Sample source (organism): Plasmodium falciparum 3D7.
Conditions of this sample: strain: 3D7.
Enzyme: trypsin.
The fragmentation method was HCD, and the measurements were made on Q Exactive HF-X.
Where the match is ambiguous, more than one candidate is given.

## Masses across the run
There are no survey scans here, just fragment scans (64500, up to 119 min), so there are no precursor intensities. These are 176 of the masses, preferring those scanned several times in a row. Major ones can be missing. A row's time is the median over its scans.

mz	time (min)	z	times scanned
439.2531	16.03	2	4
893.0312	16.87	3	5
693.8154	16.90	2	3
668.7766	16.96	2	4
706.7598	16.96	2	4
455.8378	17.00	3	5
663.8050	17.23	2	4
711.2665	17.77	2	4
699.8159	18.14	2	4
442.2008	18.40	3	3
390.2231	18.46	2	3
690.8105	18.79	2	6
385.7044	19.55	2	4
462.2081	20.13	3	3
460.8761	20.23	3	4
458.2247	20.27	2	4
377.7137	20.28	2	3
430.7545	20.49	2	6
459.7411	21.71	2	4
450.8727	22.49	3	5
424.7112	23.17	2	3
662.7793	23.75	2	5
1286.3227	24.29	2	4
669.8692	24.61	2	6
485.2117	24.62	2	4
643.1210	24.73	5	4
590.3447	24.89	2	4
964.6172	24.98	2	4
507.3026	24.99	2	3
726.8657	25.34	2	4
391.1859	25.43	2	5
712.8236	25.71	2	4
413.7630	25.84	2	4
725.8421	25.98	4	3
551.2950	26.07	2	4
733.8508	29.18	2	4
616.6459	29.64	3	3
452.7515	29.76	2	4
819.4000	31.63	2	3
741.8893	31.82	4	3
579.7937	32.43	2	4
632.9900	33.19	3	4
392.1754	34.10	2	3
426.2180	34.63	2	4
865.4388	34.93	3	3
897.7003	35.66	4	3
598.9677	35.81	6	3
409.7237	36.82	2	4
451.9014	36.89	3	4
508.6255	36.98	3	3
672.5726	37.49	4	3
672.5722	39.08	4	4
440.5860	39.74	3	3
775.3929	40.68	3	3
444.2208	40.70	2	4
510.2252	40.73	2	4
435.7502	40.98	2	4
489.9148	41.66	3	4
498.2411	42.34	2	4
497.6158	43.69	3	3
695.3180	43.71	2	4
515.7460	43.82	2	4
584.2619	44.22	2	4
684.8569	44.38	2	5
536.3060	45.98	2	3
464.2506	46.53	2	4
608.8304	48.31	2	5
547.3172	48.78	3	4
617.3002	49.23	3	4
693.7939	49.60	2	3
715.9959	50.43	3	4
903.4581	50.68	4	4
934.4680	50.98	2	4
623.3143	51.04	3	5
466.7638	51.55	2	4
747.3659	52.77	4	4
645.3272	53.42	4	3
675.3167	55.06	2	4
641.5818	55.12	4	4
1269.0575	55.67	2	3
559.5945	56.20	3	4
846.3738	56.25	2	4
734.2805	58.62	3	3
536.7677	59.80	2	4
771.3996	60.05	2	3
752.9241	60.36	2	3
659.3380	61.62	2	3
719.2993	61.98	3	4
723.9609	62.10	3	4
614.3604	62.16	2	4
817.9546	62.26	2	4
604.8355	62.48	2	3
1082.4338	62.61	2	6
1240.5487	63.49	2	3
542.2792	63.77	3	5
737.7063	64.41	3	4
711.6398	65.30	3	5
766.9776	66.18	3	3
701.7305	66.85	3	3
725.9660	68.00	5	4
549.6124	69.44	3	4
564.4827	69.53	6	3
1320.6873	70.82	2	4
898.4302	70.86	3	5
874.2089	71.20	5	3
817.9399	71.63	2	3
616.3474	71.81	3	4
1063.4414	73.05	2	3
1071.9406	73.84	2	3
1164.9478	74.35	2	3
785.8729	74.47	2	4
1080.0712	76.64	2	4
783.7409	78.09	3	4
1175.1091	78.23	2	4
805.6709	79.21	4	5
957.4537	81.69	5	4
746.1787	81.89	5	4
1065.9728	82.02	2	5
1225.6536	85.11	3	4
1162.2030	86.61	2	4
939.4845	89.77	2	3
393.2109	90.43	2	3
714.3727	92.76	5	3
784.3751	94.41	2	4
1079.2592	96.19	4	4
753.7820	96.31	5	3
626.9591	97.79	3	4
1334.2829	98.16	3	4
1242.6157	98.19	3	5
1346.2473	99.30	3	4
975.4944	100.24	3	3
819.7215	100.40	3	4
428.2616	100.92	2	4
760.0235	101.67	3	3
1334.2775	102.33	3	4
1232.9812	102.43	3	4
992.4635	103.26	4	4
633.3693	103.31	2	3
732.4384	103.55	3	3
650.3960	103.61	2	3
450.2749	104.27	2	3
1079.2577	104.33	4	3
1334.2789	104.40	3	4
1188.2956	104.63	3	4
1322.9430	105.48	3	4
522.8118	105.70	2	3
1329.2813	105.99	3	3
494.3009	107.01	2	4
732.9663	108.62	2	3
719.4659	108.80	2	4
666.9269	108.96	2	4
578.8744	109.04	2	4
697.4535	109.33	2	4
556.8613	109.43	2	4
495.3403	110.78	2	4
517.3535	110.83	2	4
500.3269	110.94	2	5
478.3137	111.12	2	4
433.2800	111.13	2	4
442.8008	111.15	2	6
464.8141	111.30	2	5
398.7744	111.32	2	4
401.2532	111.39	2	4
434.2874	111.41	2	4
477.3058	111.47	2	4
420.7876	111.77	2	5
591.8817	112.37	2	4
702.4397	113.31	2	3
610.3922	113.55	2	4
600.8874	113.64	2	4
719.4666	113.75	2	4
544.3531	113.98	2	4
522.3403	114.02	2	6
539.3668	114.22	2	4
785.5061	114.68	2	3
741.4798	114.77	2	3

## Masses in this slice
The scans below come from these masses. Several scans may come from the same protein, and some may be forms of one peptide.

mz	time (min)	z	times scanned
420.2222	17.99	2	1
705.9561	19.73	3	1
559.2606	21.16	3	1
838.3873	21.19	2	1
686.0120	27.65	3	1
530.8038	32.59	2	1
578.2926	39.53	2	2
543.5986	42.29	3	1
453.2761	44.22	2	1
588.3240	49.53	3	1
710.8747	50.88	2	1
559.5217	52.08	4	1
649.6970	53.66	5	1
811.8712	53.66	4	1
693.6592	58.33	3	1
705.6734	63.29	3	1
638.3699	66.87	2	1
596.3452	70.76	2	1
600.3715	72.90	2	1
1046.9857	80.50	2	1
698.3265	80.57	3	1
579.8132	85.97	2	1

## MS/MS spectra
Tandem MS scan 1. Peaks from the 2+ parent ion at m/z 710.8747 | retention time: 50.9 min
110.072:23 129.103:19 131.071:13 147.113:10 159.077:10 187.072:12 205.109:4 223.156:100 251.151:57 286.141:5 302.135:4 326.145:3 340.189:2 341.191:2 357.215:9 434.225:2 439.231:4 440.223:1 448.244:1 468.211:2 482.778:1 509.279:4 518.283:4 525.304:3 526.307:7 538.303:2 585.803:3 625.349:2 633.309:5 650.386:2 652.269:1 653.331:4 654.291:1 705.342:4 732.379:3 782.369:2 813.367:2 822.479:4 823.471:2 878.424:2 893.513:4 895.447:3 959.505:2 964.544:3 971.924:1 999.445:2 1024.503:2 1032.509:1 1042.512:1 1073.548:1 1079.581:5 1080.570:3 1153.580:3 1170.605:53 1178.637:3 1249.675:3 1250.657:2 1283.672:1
Peptide call: HIPNNLVDELEK
Confidence: 99%
Protein: Cytoadherence-linked asexual protein 3.1 (CLAG3.1, O77310) (or a close relative)
What each peak is:
m/z 110.072: Imm-H
m/z 129.103: y1-H2O
m/z 147.113: y1
m/z 223.156: a2
m/z 251.151: b2
m/z 326.145: PNN internal
m/z 439.231: IPNN internal
m/z 518.283: y4
m/z 585.803: y10++
m/z 633.309: y5
m/z 732.379: y6
m/z 959.505: y8
m/z 1032.509: b9
m/z 1073.548: y9
m/z 1153.580: y10-NH3
m/z 1170.605: y10
m/z 1283.672: y11

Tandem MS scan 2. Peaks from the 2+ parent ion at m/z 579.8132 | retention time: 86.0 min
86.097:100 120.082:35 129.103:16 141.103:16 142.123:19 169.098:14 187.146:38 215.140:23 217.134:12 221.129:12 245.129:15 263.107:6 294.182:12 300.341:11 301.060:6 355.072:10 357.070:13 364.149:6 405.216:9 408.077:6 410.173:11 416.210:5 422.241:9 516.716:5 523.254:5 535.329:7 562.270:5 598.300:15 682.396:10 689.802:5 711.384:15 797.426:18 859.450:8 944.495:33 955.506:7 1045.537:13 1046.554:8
Peptide call: ITFDFLQFK
Confidence: 99%
Protein: 60S ribosomal protein L7-2, putative (PF3D7_1354600, C0H5I4)
What each peak is:
m/z 86.097: Imm-L/I
m/z 120.082: Imm-F
m/z 129.103: y1-H2O
m/z 187.146: a2
m/z 215.140: b2
m/z 294.182: y2
m/z 364.149: TFD internal
m/z 405.216: y3-NH3
m/z 410.173: FDF internal
m/z 422.241: y3
m/z 523.254: FDFL internal
m/z 535.329: y4
m/z 682.396: y5
m/z 797.426: y6
m/z 944.495: y7
m/z 1045.537: y8

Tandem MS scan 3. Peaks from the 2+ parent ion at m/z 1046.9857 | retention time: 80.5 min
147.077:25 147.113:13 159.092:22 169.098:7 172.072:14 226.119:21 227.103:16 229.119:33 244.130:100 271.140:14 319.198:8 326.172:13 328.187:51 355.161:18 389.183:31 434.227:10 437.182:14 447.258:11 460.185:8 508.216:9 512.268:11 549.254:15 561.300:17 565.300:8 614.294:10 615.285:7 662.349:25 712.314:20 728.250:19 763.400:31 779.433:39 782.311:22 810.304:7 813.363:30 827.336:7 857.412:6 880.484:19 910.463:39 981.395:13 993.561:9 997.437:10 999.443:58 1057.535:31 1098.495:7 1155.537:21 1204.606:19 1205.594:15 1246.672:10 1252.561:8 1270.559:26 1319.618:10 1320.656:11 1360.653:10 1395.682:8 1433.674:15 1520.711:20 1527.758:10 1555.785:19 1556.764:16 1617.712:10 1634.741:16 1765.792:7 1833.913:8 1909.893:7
Peptide call: IDVMNSNDFFFTTNSNVK
Confidence: 99%
Protein: Cytoadherence-linked asexual protein 3.1 (CLAG3.1, O77310) (or a close relative)
What each peak is:
m/z 147.113: y1
m/z 229.119: b2
m/z 328.187: b3
m/z 447.258: y4
m/z 460.185: DVMN internal
m/z 561.300: y5
m/z 662.349: y6
m/z 763.400: y7
m/z 910.463: y8
m/z 1057.535: y9
m/z 1204.606: y10
m/z 1319.618: y11
m/z 1433.674: y12
m/z 1520.711: y13
m/z 1617.712: y14-NH3
m/z 1634.741: y14
m/z 1765.792: y15

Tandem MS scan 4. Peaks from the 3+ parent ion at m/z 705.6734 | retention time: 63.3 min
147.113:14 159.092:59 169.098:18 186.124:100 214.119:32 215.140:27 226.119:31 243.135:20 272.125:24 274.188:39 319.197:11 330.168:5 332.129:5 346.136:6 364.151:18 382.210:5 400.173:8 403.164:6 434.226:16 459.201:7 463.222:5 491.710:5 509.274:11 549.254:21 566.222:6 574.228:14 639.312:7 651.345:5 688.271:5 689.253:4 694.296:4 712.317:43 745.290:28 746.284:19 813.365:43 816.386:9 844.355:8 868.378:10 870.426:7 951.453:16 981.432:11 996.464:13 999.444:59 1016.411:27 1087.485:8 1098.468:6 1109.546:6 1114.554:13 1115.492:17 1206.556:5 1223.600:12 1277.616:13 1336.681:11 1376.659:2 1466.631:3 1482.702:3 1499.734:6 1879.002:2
Peptide call: NVAEAMYLNIKDEDTFNK
Confidence: 99%
Protein: Cytoadherence-linked asexual protein 3.1 (CLAG3.1, O77310) (or a close relative)
What each peak is:
m/z 147.113: y1
m/z 186.124: a2
m/z 214.119: b2
m/z 272.125: AEA internal
m/z 332.129: EAM internal
m/z 364.151: DTF internal
m/z 403.164: AEAM internal
m/z 509.274: y4
m/z 868.378: y7
m/z 951.453: y16++
m/z 996.464: y8
m/z 1109.546: y9
m/z 1206.556: y10-NH3
m/z 1223.600: y10
m/z 1336.681: y11
m/z 1482.702: y12-NH3
m/z 1499.734: y12

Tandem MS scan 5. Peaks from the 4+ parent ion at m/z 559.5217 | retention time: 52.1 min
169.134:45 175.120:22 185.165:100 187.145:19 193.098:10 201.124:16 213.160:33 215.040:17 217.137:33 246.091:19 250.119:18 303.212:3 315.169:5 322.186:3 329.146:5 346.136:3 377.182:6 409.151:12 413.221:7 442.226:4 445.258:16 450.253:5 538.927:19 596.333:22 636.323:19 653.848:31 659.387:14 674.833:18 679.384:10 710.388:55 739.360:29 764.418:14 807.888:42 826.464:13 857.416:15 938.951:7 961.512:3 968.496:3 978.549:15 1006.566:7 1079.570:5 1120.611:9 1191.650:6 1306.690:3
Peptide call: IMNYVHETNEDIMSNLRR
Confidence: 90%
Protein: Cytoadherence-linked asexual protein 3.1 (CLAG3.1, O77310)
What each peak is:
m/z 175.120: y1
m/z 217.137: a2
m/z 315.169: SNL internal
m/z 377.182: NYV internal
m/z 445.258: y7++
m/z 538.927: y13+++
m/z 674.833: y11++
m/z 739.360: y12++
m/z 807.888: y13++
m/z 857.416: y14++
m/z 938.951: y15++

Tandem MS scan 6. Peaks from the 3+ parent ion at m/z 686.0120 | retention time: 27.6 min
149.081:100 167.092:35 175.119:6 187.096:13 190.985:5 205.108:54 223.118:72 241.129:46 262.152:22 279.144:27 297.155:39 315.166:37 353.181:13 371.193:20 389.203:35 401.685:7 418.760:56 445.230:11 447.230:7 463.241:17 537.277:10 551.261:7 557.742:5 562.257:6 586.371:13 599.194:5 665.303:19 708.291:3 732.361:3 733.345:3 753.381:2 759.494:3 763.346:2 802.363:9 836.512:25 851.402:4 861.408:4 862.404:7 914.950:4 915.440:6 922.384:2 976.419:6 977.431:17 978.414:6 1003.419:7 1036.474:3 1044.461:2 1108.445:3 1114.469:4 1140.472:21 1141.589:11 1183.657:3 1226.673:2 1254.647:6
Peptide call: LNKEEREIEIHNSMASR
Confidence: 90%
Protein: Cytoadherence-linked asexual protein 3.1 (CLAG3.1, O77310) (or a close relative)
What each peak is:
m/z 175.119: y1
m/z 262.152: y2
m/z 401.685: y7++
m/z 551.261: y5
m/z 665.303: y6
m/z 753.381: b12++
m/z 802.363: y7
m/z 914.950: y15++
m/z 915.440: y8
m/z 1141.589: b9
m/z 1226.673: a10
m/z 1254.647: b10

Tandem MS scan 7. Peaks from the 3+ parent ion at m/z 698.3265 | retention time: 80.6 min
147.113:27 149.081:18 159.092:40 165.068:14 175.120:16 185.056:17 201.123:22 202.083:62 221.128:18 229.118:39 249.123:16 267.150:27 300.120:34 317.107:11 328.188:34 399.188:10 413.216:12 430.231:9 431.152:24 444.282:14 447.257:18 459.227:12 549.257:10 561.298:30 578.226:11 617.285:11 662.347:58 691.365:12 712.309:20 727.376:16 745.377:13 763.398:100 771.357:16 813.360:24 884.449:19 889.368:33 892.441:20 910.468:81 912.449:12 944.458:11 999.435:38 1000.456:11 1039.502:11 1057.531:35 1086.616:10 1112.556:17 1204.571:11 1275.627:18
Same neutral mass as scan 3, at another charge and at about the same time. Recurring here: that scan's b3, y1, y4, y5, y6, y7, y8 and y9.
Peptide call: IDVMNSNDFFFTTNSNVK
Confidence: 99%
Protein: Cytoadherence-linked asexual protein 3.1 (CLAG3.1, O77310) (or a close relative)
What each peak is:
m/z 147.113: y1
m/z 201.123: a2
m/z 202.083: NS internal
m/z 221.128: FT-CO internal
m/z 229.118: b2
m/z 249.123: FT internal
m/z 317.107: SND internal
m/z 328.188: b3
m/z 430.231: y4-NH3
m/z 431.152: NSND internal
m/z 447.257: y4
m/z 459.227: b4
m/z 561.298: y5
m/z 662.347: y6
m/z 745.377: y7-H2O
m/z 763.398: y7
m/z 889.368: b8
m/z 892.441: y8-H2O
m/z 910.468: y8
m/z 1057.531: y9

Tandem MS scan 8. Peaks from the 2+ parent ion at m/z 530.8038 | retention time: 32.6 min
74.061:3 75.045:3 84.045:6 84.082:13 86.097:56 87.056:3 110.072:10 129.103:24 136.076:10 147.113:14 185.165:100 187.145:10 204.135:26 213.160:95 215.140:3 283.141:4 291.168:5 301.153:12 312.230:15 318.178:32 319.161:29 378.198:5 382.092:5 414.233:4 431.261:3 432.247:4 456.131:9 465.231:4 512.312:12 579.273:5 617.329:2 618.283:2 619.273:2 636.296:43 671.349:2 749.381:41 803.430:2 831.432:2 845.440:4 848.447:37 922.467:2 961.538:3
Peptide call: VLVIGNSSSGK
Confidence: 99%
Protein: Dynamin N-terminal domain-containing protein (PF3D7_0821000, Q8IB44)
What each peak is:
m/z 84.082: Imm-K-NH3
m/z 86.097: Imm-L/I
m/z 87.056: Imm-N
m/z 129.103: y1-H2O
m/z 147.113: y1
m/z 185.165: a2
m/z 204.135: y2
m/z 213.160: b2
m/z 291.168: y3
m/z 312.230: b3
m/z 378.198: y4
m/z 465.231: y5
m/z 579.273: y6
m/z 618.283: y7-H2O
m/z 619.273: y7-NH3
m/z 636.296: y7
m/z 749.381: y8
m/z 831.432: y9-NH3
m/z 848.447: y9
m/z 961.538: y10

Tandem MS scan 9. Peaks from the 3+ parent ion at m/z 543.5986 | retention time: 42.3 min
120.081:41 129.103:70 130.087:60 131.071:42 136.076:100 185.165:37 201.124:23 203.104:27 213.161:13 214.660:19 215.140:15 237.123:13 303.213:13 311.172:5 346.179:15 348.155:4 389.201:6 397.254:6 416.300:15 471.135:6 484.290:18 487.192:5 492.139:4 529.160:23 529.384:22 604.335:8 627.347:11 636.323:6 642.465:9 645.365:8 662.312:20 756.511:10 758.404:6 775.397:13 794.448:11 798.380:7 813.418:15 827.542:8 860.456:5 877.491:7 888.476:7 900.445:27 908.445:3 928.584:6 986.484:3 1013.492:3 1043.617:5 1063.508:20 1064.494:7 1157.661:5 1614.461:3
Peptide call: TTYSLYSGETELHK
Confidence: 90%
Protein: DNA topoisomerase 1 (PF3D7_0510500, Q8I3Z9)
What each peak is:
m/z 129.103: y1-H2O
m/z 130.087: y1-NH3
m/z 136.076: Imm-Y
m/z 203.104: b2
m/z 348.155: b3-H2O
m/z 397.254: y3
m/z 627.347: y5
m/z 813.418: y7
m/z 900.445: y8
m/z 1063.508: y9

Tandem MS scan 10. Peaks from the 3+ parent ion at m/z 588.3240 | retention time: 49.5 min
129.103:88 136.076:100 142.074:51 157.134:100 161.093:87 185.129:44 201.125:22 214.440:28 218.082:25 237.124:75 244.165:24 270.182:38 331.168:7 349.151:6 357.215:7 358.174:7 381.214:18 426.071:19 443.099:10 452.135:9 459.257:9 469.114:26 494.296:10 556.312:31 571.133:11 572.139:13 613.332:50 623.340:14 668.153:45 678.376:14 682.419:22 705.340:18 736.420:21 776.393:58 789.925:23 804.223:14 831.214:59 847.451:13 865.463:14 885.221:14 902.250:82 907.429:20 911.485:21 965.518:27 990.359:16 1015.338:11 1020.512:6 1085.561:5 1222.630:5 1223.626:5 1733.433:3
Peptide call: AIDKINDKEIEIFSK
Confidence: 99%
Protein: Glycerol-3-phosphate dehydrogenase (PF3D7_0306400, O97245)
What each peak is:
m/z 129.103: y1-H2O
m/z 157.134: a2
m/z 185.129: b2
m/z 381.214: y3
m/z 494.296: y4
m/z 623.340: y5
m/z 736.420: y6
m/z 789.925: y13++
m/z 847.451: y7-H2O
m/z 865.463: y7
m/z 1222.630: y10
m/z 1223.626: y10 M+1

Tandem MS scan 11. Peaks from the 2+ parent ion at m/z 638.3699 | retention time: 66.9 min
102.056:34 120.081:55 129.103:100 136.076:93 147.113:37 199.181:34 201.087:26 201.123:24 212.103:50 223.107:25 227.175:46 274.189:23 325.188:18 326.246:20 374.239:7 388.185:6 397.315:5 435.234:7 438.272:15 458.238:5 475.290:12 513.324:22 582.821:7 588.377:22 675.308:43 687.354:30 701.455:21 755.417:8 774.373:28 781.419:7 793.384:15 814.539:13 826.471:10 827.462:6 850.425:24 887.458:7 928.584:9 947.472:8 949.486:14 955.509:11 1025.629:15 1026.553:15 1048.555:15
Peptide call: YSPNILLTLNK
Confidence: 99%
Protein: tRNA m5C-methyltransferase, putative (PF3D7_0704200, Q8IC28)
What each peak is:
m/z 129.103: y1-H2O
m/z 136.076: Imm-Y
m/z 147.113: y1
m/z 223.107: a2
m/z 325.188: PNI internal
m/z 374.239: y3
m/z 438.272: PNIL internal
m/z 475.290: y4
m/z 513.324: y9++
m/z 588.377: y5
m/z 701.455: y6
m/z 814.539: y7
m/z 928.584: y8
m/z 1025.629: y9

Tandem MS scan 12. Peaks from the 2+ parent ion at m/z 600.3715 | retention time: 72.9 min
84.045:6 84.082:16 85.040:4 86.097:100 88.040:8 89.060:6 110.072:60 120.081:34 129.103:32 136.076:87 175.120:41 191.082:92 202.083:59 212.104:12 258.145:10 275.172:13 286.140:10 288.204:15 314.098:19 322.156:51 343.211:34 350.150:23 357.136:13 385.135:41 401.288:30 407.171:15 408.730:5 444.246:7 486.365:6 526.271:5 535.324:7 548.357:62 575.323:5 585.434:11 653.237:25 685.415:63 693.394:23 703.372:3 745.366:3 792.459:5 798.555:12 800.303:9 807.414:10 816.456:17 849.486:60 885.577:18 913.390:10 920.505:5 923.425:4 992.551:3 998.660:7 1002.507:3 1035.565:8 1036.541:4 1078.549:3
Peptide call: SNLSNVVLLLK
Confidence: 99%
Protein: RNA helicase (PF3D7_1364300, A0A5K1K9B8)
What each peak is:
m/z 84.082: Imm-K-NH3
m/z 86.097: Imm-L/I
m/z 129.103: y1-H2O
m/z 202.083: b2
m/z 486.365: y4
m/z 585.434: y5
m/z 885.577: y8
m/z 998.660: y9

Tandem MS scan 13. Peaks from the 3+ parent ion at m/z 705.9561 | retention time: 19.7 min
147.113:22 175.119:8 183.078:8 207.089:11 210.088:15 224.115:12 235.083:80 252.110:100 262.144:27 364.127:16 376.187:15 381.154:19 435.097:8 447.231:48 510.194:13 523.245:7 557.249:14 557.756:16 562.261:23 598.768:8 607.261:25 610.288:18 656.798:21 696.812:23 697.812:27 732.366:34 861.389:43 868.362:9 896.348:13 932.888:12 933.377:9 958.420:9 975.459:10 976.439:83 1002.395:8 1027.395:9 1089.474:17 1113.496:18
Peptide call: NHEESNANMNNHNSFNDK
Confidence: 99%
Protein: Parasite-infected erythrocyte surface protein (PF3D7_0501200, Q8I488)
What each peak is:
m/z 147.113: y1
m/z 224.115: a2
m/z 235.083: b2-NH3
m/z 252.110: b2
m/z 262.144: y2
m/z 364.127: b3-NH3
m/z 376.187: y3
m/z 381.154: b3
m/z 510.194: b4
m/z 523.245: y4
m/z 610.288: y5
m/z 861.389: y7
m/z 868.362: y15++
m/z 896.348: b8
m/z 932.888: y16++
m/z 958.420: y8-NH3
m/z 1027.395: b9
m/z 1089.474: y9

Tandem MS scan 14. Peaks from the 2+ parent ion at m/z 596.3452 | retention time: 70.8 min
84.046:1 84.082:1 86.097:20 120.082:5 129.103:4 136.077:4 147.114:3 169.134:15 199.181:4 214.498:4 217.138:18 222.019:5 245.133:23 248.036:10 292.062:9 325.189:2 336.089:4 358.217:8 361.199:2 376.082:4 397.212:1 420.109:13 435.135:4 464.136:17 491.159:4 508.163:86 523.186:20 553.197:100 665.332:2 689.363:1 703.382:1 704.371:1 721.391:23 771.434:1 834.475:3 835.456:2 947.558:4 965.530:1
Peptide call: LMLIPLNSYK
Confidence: 99%
Protein: Cytoadherence-linked asexual protein 3.1 (CLAG3.1, O77310) (or a close relative)
What each peak is:
m/z 84.082: Imm-K-NH3
m/z 86.097: Imm-L/I
m/z 129.103: y1-H2O
m/z 136.077: Imm-Y
m/z 147.114: y1
m/z 217.138: a2
m/z 245.133: b2
m/z 325.189: PLN internal
m/z 358.217: b3
m/z 361.199: y6++
m/z 397.212: y3
m/z 703.382: y6-H2O
m/z 704.371: y6-NH3
m/z 721.391: y6
m/z 834.475: y7
m/z 947.558: y8

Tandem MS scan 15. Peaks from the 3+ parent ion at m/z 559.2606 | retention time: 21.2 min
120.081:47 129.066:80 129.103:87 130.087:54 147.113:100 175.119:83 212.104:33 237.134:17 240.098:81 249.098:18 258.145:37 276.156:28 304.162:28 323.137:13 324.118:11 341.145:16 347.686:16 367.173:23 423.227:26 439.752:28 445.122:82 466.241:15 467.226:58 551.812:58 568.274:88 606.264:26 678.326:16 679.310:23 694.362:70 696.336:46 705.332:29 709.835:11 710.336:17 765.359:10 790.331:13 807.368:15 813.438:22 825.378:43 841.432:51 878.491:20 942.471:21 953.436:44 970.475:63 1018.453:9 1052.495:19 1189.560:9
Peptide call: EQTQHVQEQTYER
Confidence: 99%
Protein: Cytoadherence-linked asexual protein 3.1 (CLAG3.1, O77310) (or a close relative)
What each peak is:
m/z 175.119: y1
m/z 240.098: b2-H2O
m/z 304.162: y2
m/z 341.145: b3-H2O
m/z 367.173: TQH internal
m/z 466.241: TQHV internal
m/z 467.226: y3
m/z 568.274: y4
m/z 606.264: b5-H2O
m/z 678.326: y5-H2O
m/z 679.310: y5-NH3
m/z 696.336: y5
m/z 705.332: b6-H2O
m/z 709.835: y11++
m/z 765.359: y12-NH3++
m/z 807.368: y6-H2O
m/z 825.378: y6
m/z 953.436: y7
m/z 1052.495: y8
m/z 1189.560: y9
Probably co-isolated: RHLTGEFEK (2+, m/z 558.79): y1 147.113, y2 276.156, y3 423.227, b6 694.362, y6 710.336, b7 841.432, b8 970.475

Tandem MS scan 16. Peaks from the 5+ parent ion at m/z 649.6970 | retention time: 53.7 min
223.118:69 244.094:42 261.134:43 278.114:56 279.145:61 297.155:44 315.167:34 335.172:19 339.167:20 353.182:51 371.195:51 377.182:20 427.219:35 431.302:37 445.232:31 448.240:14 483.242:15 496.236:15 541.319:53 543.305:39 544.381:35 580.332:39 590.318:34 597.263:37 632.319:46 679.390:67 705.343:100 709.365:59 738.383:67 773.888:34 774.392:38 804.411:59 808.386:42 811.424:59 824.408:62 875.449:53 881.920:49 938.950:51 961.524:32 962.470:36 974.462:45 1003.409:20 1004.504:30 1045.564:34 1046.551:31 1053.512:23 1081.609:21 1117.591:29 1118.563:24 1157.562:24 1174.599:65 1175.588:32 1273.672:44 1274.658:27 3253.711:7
Peptide call: GYYNVFFENYANDTESNVHNKPEEVHK
Confidence: 90%
Protein: Parasite-infected erythrocyte surface protein (PF3D7_0501200, Q8I488)
What each peak is:
m/z 377.182: YNV internal
m/z 597.263: b5
m/z 709.365: y12++
m/z 738.383: y6
m/z 773.888: y13++
m/z 774.392: y13++ M+1
m/z 824.408: y14++
m/z 881.920: y15++
m/z 938.950: y16++
m/z 974.462: y17++
m/z 1003.409: b8-NH3
m/z 1117.591: y9

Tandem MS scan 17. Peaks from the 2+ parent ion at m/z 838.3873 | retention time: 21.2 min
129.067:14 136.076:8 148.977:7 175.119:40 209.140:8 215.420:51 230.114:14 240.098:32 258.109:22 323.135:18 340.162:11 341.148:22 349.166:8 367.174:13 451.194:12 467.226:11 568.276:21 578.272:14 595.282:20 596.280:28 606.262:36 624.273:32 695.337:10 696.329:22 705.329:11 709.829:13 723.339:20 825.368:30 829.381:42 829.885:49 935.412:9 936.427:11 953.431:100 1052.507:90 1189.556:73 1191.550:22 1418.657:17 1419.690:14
Same neutral mass as scan 15, in a different charge state and at about the same time. Shared peaks include that scan's y3, y4, y5, y6, y7, y8, y9 and y11++.
Peptide call: EQTQHVQEQTYER
Confidence: 99%
Protein: Cytoadherence-linked asexual protein 3.1 (CLAG3.1, O77310) (or a close relative)
What each peak is:
m/z 136.076: Imm-Y
m/z 175.119: y1
m/z 230.114: a2
m/z 240.098: b2-H2O
m/z 258.109: b2
m/z 341.148: b3-H2O
m/z 367.174: TQH internal
m/z 467.226: y3
m/z 568.276: y4
m/z 595.282: y9++
m/z 596.280: b10-H2O++
m/z 606.262: b5-H2O
m/z 624.273: b5
m/z 696.329: y5
m/z 705.329: b6-H2O
m/z 709.829: y11++
m/z 723.339: b6
m/z 825.368: y6
m/z 829.381: p-H2O++
m/z 829.885: p-NH3++
m/z 935.412: y7-H2O
m/z 953.431: y7
m/z 1052.507: y8
m/z 1189.556: y9
m/z 1191.550: b10-H2O
m/z 1418.657: y11

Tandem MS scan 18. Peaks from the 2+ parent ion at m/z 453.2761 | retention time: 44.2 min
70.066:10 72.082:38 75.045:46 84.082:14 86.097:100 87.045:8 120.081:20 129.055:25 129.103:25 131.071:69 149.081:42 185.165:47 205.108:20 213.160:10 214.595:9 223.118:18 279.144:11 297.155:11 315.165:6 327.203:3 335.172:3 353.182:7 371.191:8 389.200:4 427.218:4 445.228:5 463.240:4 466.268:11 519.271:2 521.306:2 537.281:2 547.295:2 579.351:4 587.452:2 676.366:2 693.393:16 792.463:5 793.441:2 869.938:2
Peptide call: LVNIGYVK
Confidence: 99%
Protein: Pre-mRNA-splicing factor 38B, putative (PF3D7_1407300, Q8IM21)
What each peak is:
m/z 72.082: Imm-V
m/z 84.082: Imm-K-NH3
m/z 86.097: Imm-L/I
m/z 129.103: y1-H2O
m/z 185.165: a2
m/z 213.160: b2
m/z 327.203: b3
m/z 466.268: y4
m/z 579.351: y5
m/z 676.366: y6-NH3
m/z 693.393: y6
m/z 792.463: y7

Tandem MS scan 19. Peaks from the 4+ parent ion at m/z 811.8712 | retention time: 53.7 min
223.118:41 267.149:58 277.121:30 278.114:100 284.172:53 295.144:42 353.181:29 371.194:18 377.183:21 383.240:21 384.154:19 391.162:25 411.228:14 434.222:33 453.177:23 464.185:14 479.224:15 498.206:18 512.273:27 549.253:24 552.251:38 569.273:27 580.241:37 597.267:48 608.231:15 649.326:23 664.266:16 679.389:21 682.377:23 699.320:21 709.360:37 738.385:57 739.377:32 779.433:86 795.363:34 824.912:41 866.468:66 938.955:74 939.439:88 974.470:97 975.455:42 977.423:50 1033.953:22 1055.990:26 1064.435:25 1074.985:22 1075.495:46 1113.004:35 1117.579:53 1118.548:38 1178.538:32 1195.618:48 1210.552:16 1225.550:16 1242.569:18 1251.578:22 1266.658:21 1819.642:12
The same neutral mass as scan 16, at another charge and at about the same time. The peaks in common include that scan's b5, y6, y9, y12++, y16++ and y17++.
Peptide call: GYYNVFFENYANDTESNVHNKPEEVHK
Confidence: 99%
Protein: Parasite-infected erythrocyte surface protein (PF3D7_0501200, Q8I488)
What each peak is:
m/z 267.149: y2-NH3
m/z 284.172: y2
m/z 377.183: YNV internal
m/z 383.240: y3
m/z 384.154: b3
m/z 391.162: FEN internal
m/z 498.206: b4
m/z 512.273: y4
m/z 569.273: a5
m/z 580.241: b5-NH3
m/z 597.267: b5
m/z 709.360: y12++
m/z 738.385: y6
m/z 866.468: y7
m/z 938.955: y16++
m/z 974.470: y17++
m/z 1055.990: y18++
m/z 1113.004: y19++
m/z 1117.579: y9
m/z 1242.569: y21-NH3++

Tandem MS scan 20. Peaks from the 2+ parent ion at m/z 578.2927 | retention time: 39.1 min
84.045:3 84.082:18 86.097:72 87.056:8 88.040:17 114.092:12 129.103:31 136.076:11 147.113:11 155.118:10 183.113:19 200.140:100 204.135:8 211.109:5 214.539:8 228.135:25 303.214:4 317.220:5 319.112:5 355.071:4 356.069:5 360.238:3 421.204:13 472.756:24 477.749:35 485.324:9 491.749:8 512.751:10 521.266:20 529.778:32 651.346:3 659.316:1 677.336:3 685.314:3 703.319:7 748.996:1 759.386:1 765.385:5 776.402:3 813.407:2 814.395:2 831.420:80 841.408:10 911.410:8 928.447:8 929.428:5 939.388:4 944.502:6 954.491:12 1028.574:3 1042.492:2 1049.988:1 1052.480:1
Peptide call: LNYNNGYLGK
Confidence: 99%
Protein: Uncharacterized protein (PF3D7_1248700, Q8I4U7)
What each peak is:
m/z 84.082: Imm-K-NH3
m/z 86.097: Imm-L/I
m/z 87.056: Imm-N
m/z 129.103: y1-H2O
m/z 136.076: Imm-Y
m/z 147.113: y1
m/z 200.140: a2
m/z 204.135: y2
m/z 211.109: b2-NH3
m/z 228.135: b2
m/z 317.220: y3
m/z 651.346: y6
m/z 765.385: y7
m/z 911.410: y8-NH3
m/z 928.447: y8
m/z 1042.492: y9

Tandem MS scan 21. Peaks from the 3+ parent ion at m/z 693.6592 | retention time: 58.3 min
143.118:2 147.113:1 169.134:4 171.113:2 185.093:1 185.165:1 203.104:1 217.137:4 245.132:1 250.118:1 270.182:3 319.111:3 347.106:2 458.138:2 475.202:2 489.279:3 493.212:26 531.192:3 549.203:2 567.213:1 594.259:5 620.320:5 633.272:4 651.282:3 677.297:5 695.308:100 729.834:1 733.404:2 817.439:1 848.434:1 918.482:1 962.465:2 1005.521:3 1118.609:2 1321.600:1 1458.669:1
Peptide call: IMNYVHETNEDIMSNLR
Confidence: 90%
Protein: Cytoadherence-linked asexual protein 3.1 (CLAG3.1, O77310)
What each peak is:
m/z 217.137: a2
m/z 245.132: b2
m/z 489.279: y4
m/z 620.320: y5
m/z 729.834: y12++
m/z 733.404: y6
m/z 848.434: y7
m/z 1321.600: y11
m/z 1458.669: y12
Probably co-isolated: GIVISTGLDTQVGK (2+, m/z 694.39): y1 147.113, b2 171.113, b3 270.182, y8 817.439, y10 1005.521, y11 1118.609

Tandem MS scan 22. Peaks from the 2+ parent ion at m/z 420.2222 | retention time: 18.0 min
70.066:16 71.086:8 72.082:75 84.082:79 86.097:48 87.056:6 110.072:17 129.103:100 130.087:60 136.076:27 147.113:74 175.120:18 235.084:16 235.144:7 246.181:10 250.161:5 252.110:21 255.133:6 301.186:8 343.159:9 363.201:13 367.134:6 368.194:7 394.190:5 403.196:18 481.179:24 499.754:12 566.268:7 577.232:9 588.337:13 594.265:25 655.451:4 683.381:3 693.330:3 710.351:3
Peptide call: NHDNLVK
Confidence: 95%
Protein: Parasite-infected erythrocyte surface protein (PF3D7_0501200, Q8I488)
What each peak is:
m/z 72.082: Imm-V
m/z 84.082: Imm-K-NH3
m/z 86.097: Imm-L/I
m/z 87.056: a1
m/z 110.072: Imm-H
m/z 129.103: y1-H2O
m/z 130.087: y1-NH3
m/z 147.113: y1
m/z 235.084: b2-NH3
m/z 246.181: y2
m/z 252.110: b2
m/z 343.159: DNL internal
m/z 363.201: y6++
m/z 367.134: b3
m/z 481.179: b4
m/z 566.268: a5
m/z 577.232: b5-NH3
m/z 588.337: y5
m/z 594.265: b5
m/z 693.330: b6

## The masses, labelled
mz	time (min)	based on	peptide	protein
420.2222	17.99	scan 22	NHDNLVK	Parasite-infected erythrocyte surface protein (Q8I488)
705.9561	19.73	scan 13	NHEESNANMNNHNSFNDK	Parasite-infected erythrocyte surface protein (Q8I488)
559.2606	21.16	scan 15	EQTQHVQEQTYER	CLAG3.1 (or a close relative)
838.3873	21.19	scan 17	EQTQHVQEQTYER	CLAG3.1 (or a close relative)
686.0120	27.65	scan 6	LNKEEREIEIHNSMASR	CLAG3.1 (or a close relative)
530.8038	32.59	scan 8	VLVIGNSSSGK	Dynamin N-terminal domain-containing protein (Q8IB44)
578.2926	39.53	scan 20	LNYNNGYLGK	Uncharacterized protein (Q8I4U7)
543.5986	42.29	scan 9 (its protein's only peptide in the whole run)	TTYSLYSGETELHK	DNA topoisomerase 1 (Q8I3Z9) (rests on one peptide)
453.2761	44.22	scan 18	LVNIGYVK	Pre-mRNA-splicing factor 38B, putative (Q8IM21)
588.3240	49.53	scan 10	AIDKINDKEIEIFSK	Glycerol-3-phosphate dehydrogenase (O97245)
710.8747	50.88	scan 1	HIPNNLVDELEK	CLAG3.1 (or a close relative)
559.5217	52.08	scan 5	IMNYVHETNEDIMSNLRR	CLAG3.1
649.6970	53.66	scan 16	GYYNVFFENYANDTESNVHNKPEEVHK	Parasite-infected erythrocyte surface protein (Q8I488)
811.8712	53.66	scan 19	GYYNVFFENYANDTESNVHNKPEEVHK	Parasite-infected erythrocyte surface protein (Q8I488)
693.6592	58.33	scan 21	IMNYVHETNEDIMSNLR	CLAG3.1
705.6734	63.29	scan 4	NVAEAMYLNIKDEDTFNK	CLAG3.1 (or a close relative)
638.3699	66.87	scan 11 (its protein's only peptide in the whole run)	YSPNILLTLNK	tRNA m5C-methyltransferase, putative (Q8IC28) (rests on one peptide)
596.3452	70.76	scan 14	LMLIPLNSYK	CLAG3.1 (or a close relative)
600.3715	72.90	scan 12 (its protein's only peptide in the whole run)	SNLSNVVLLLK	RNA helicase (A0A5K1K9B8) (rests on one peptide)
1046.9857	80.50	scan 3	IDVMNSNDFFFTTNSNVK	CLAG3.1 (or a close relative)
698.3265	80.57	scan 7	IDVMNSNDFFFTTNSNVK	CLAG3.1 (or a close relative)
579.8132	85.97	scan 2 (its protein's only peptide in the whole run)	ITFDFLQFK	60S ribosomal protein L7-2, putative (C0H5I4) (rests on one peptide)

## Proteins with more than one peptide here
- Scans 1, 3, 4, 5, 6, 7, 14, 15, 17 and 21: 8 peptides of Cytoadherence-linked asexual protein 3.1 (CLAG3.1, O77310). These scans cover residues 169-178, 243-260, 621-638, 661-672, 941-957, 1177-1189 and 1296-1313 of its 1417 residues. 6 of the peptides could also come from a close relative.
- Scans 13, 16, 19 and 22: 3 peptides of Parasite-infected erythrocyte surface protein (PF3D7_0501200, Q8I488). These scans cover residues 92-109, 164-190 and 321-327 of its 408 residues.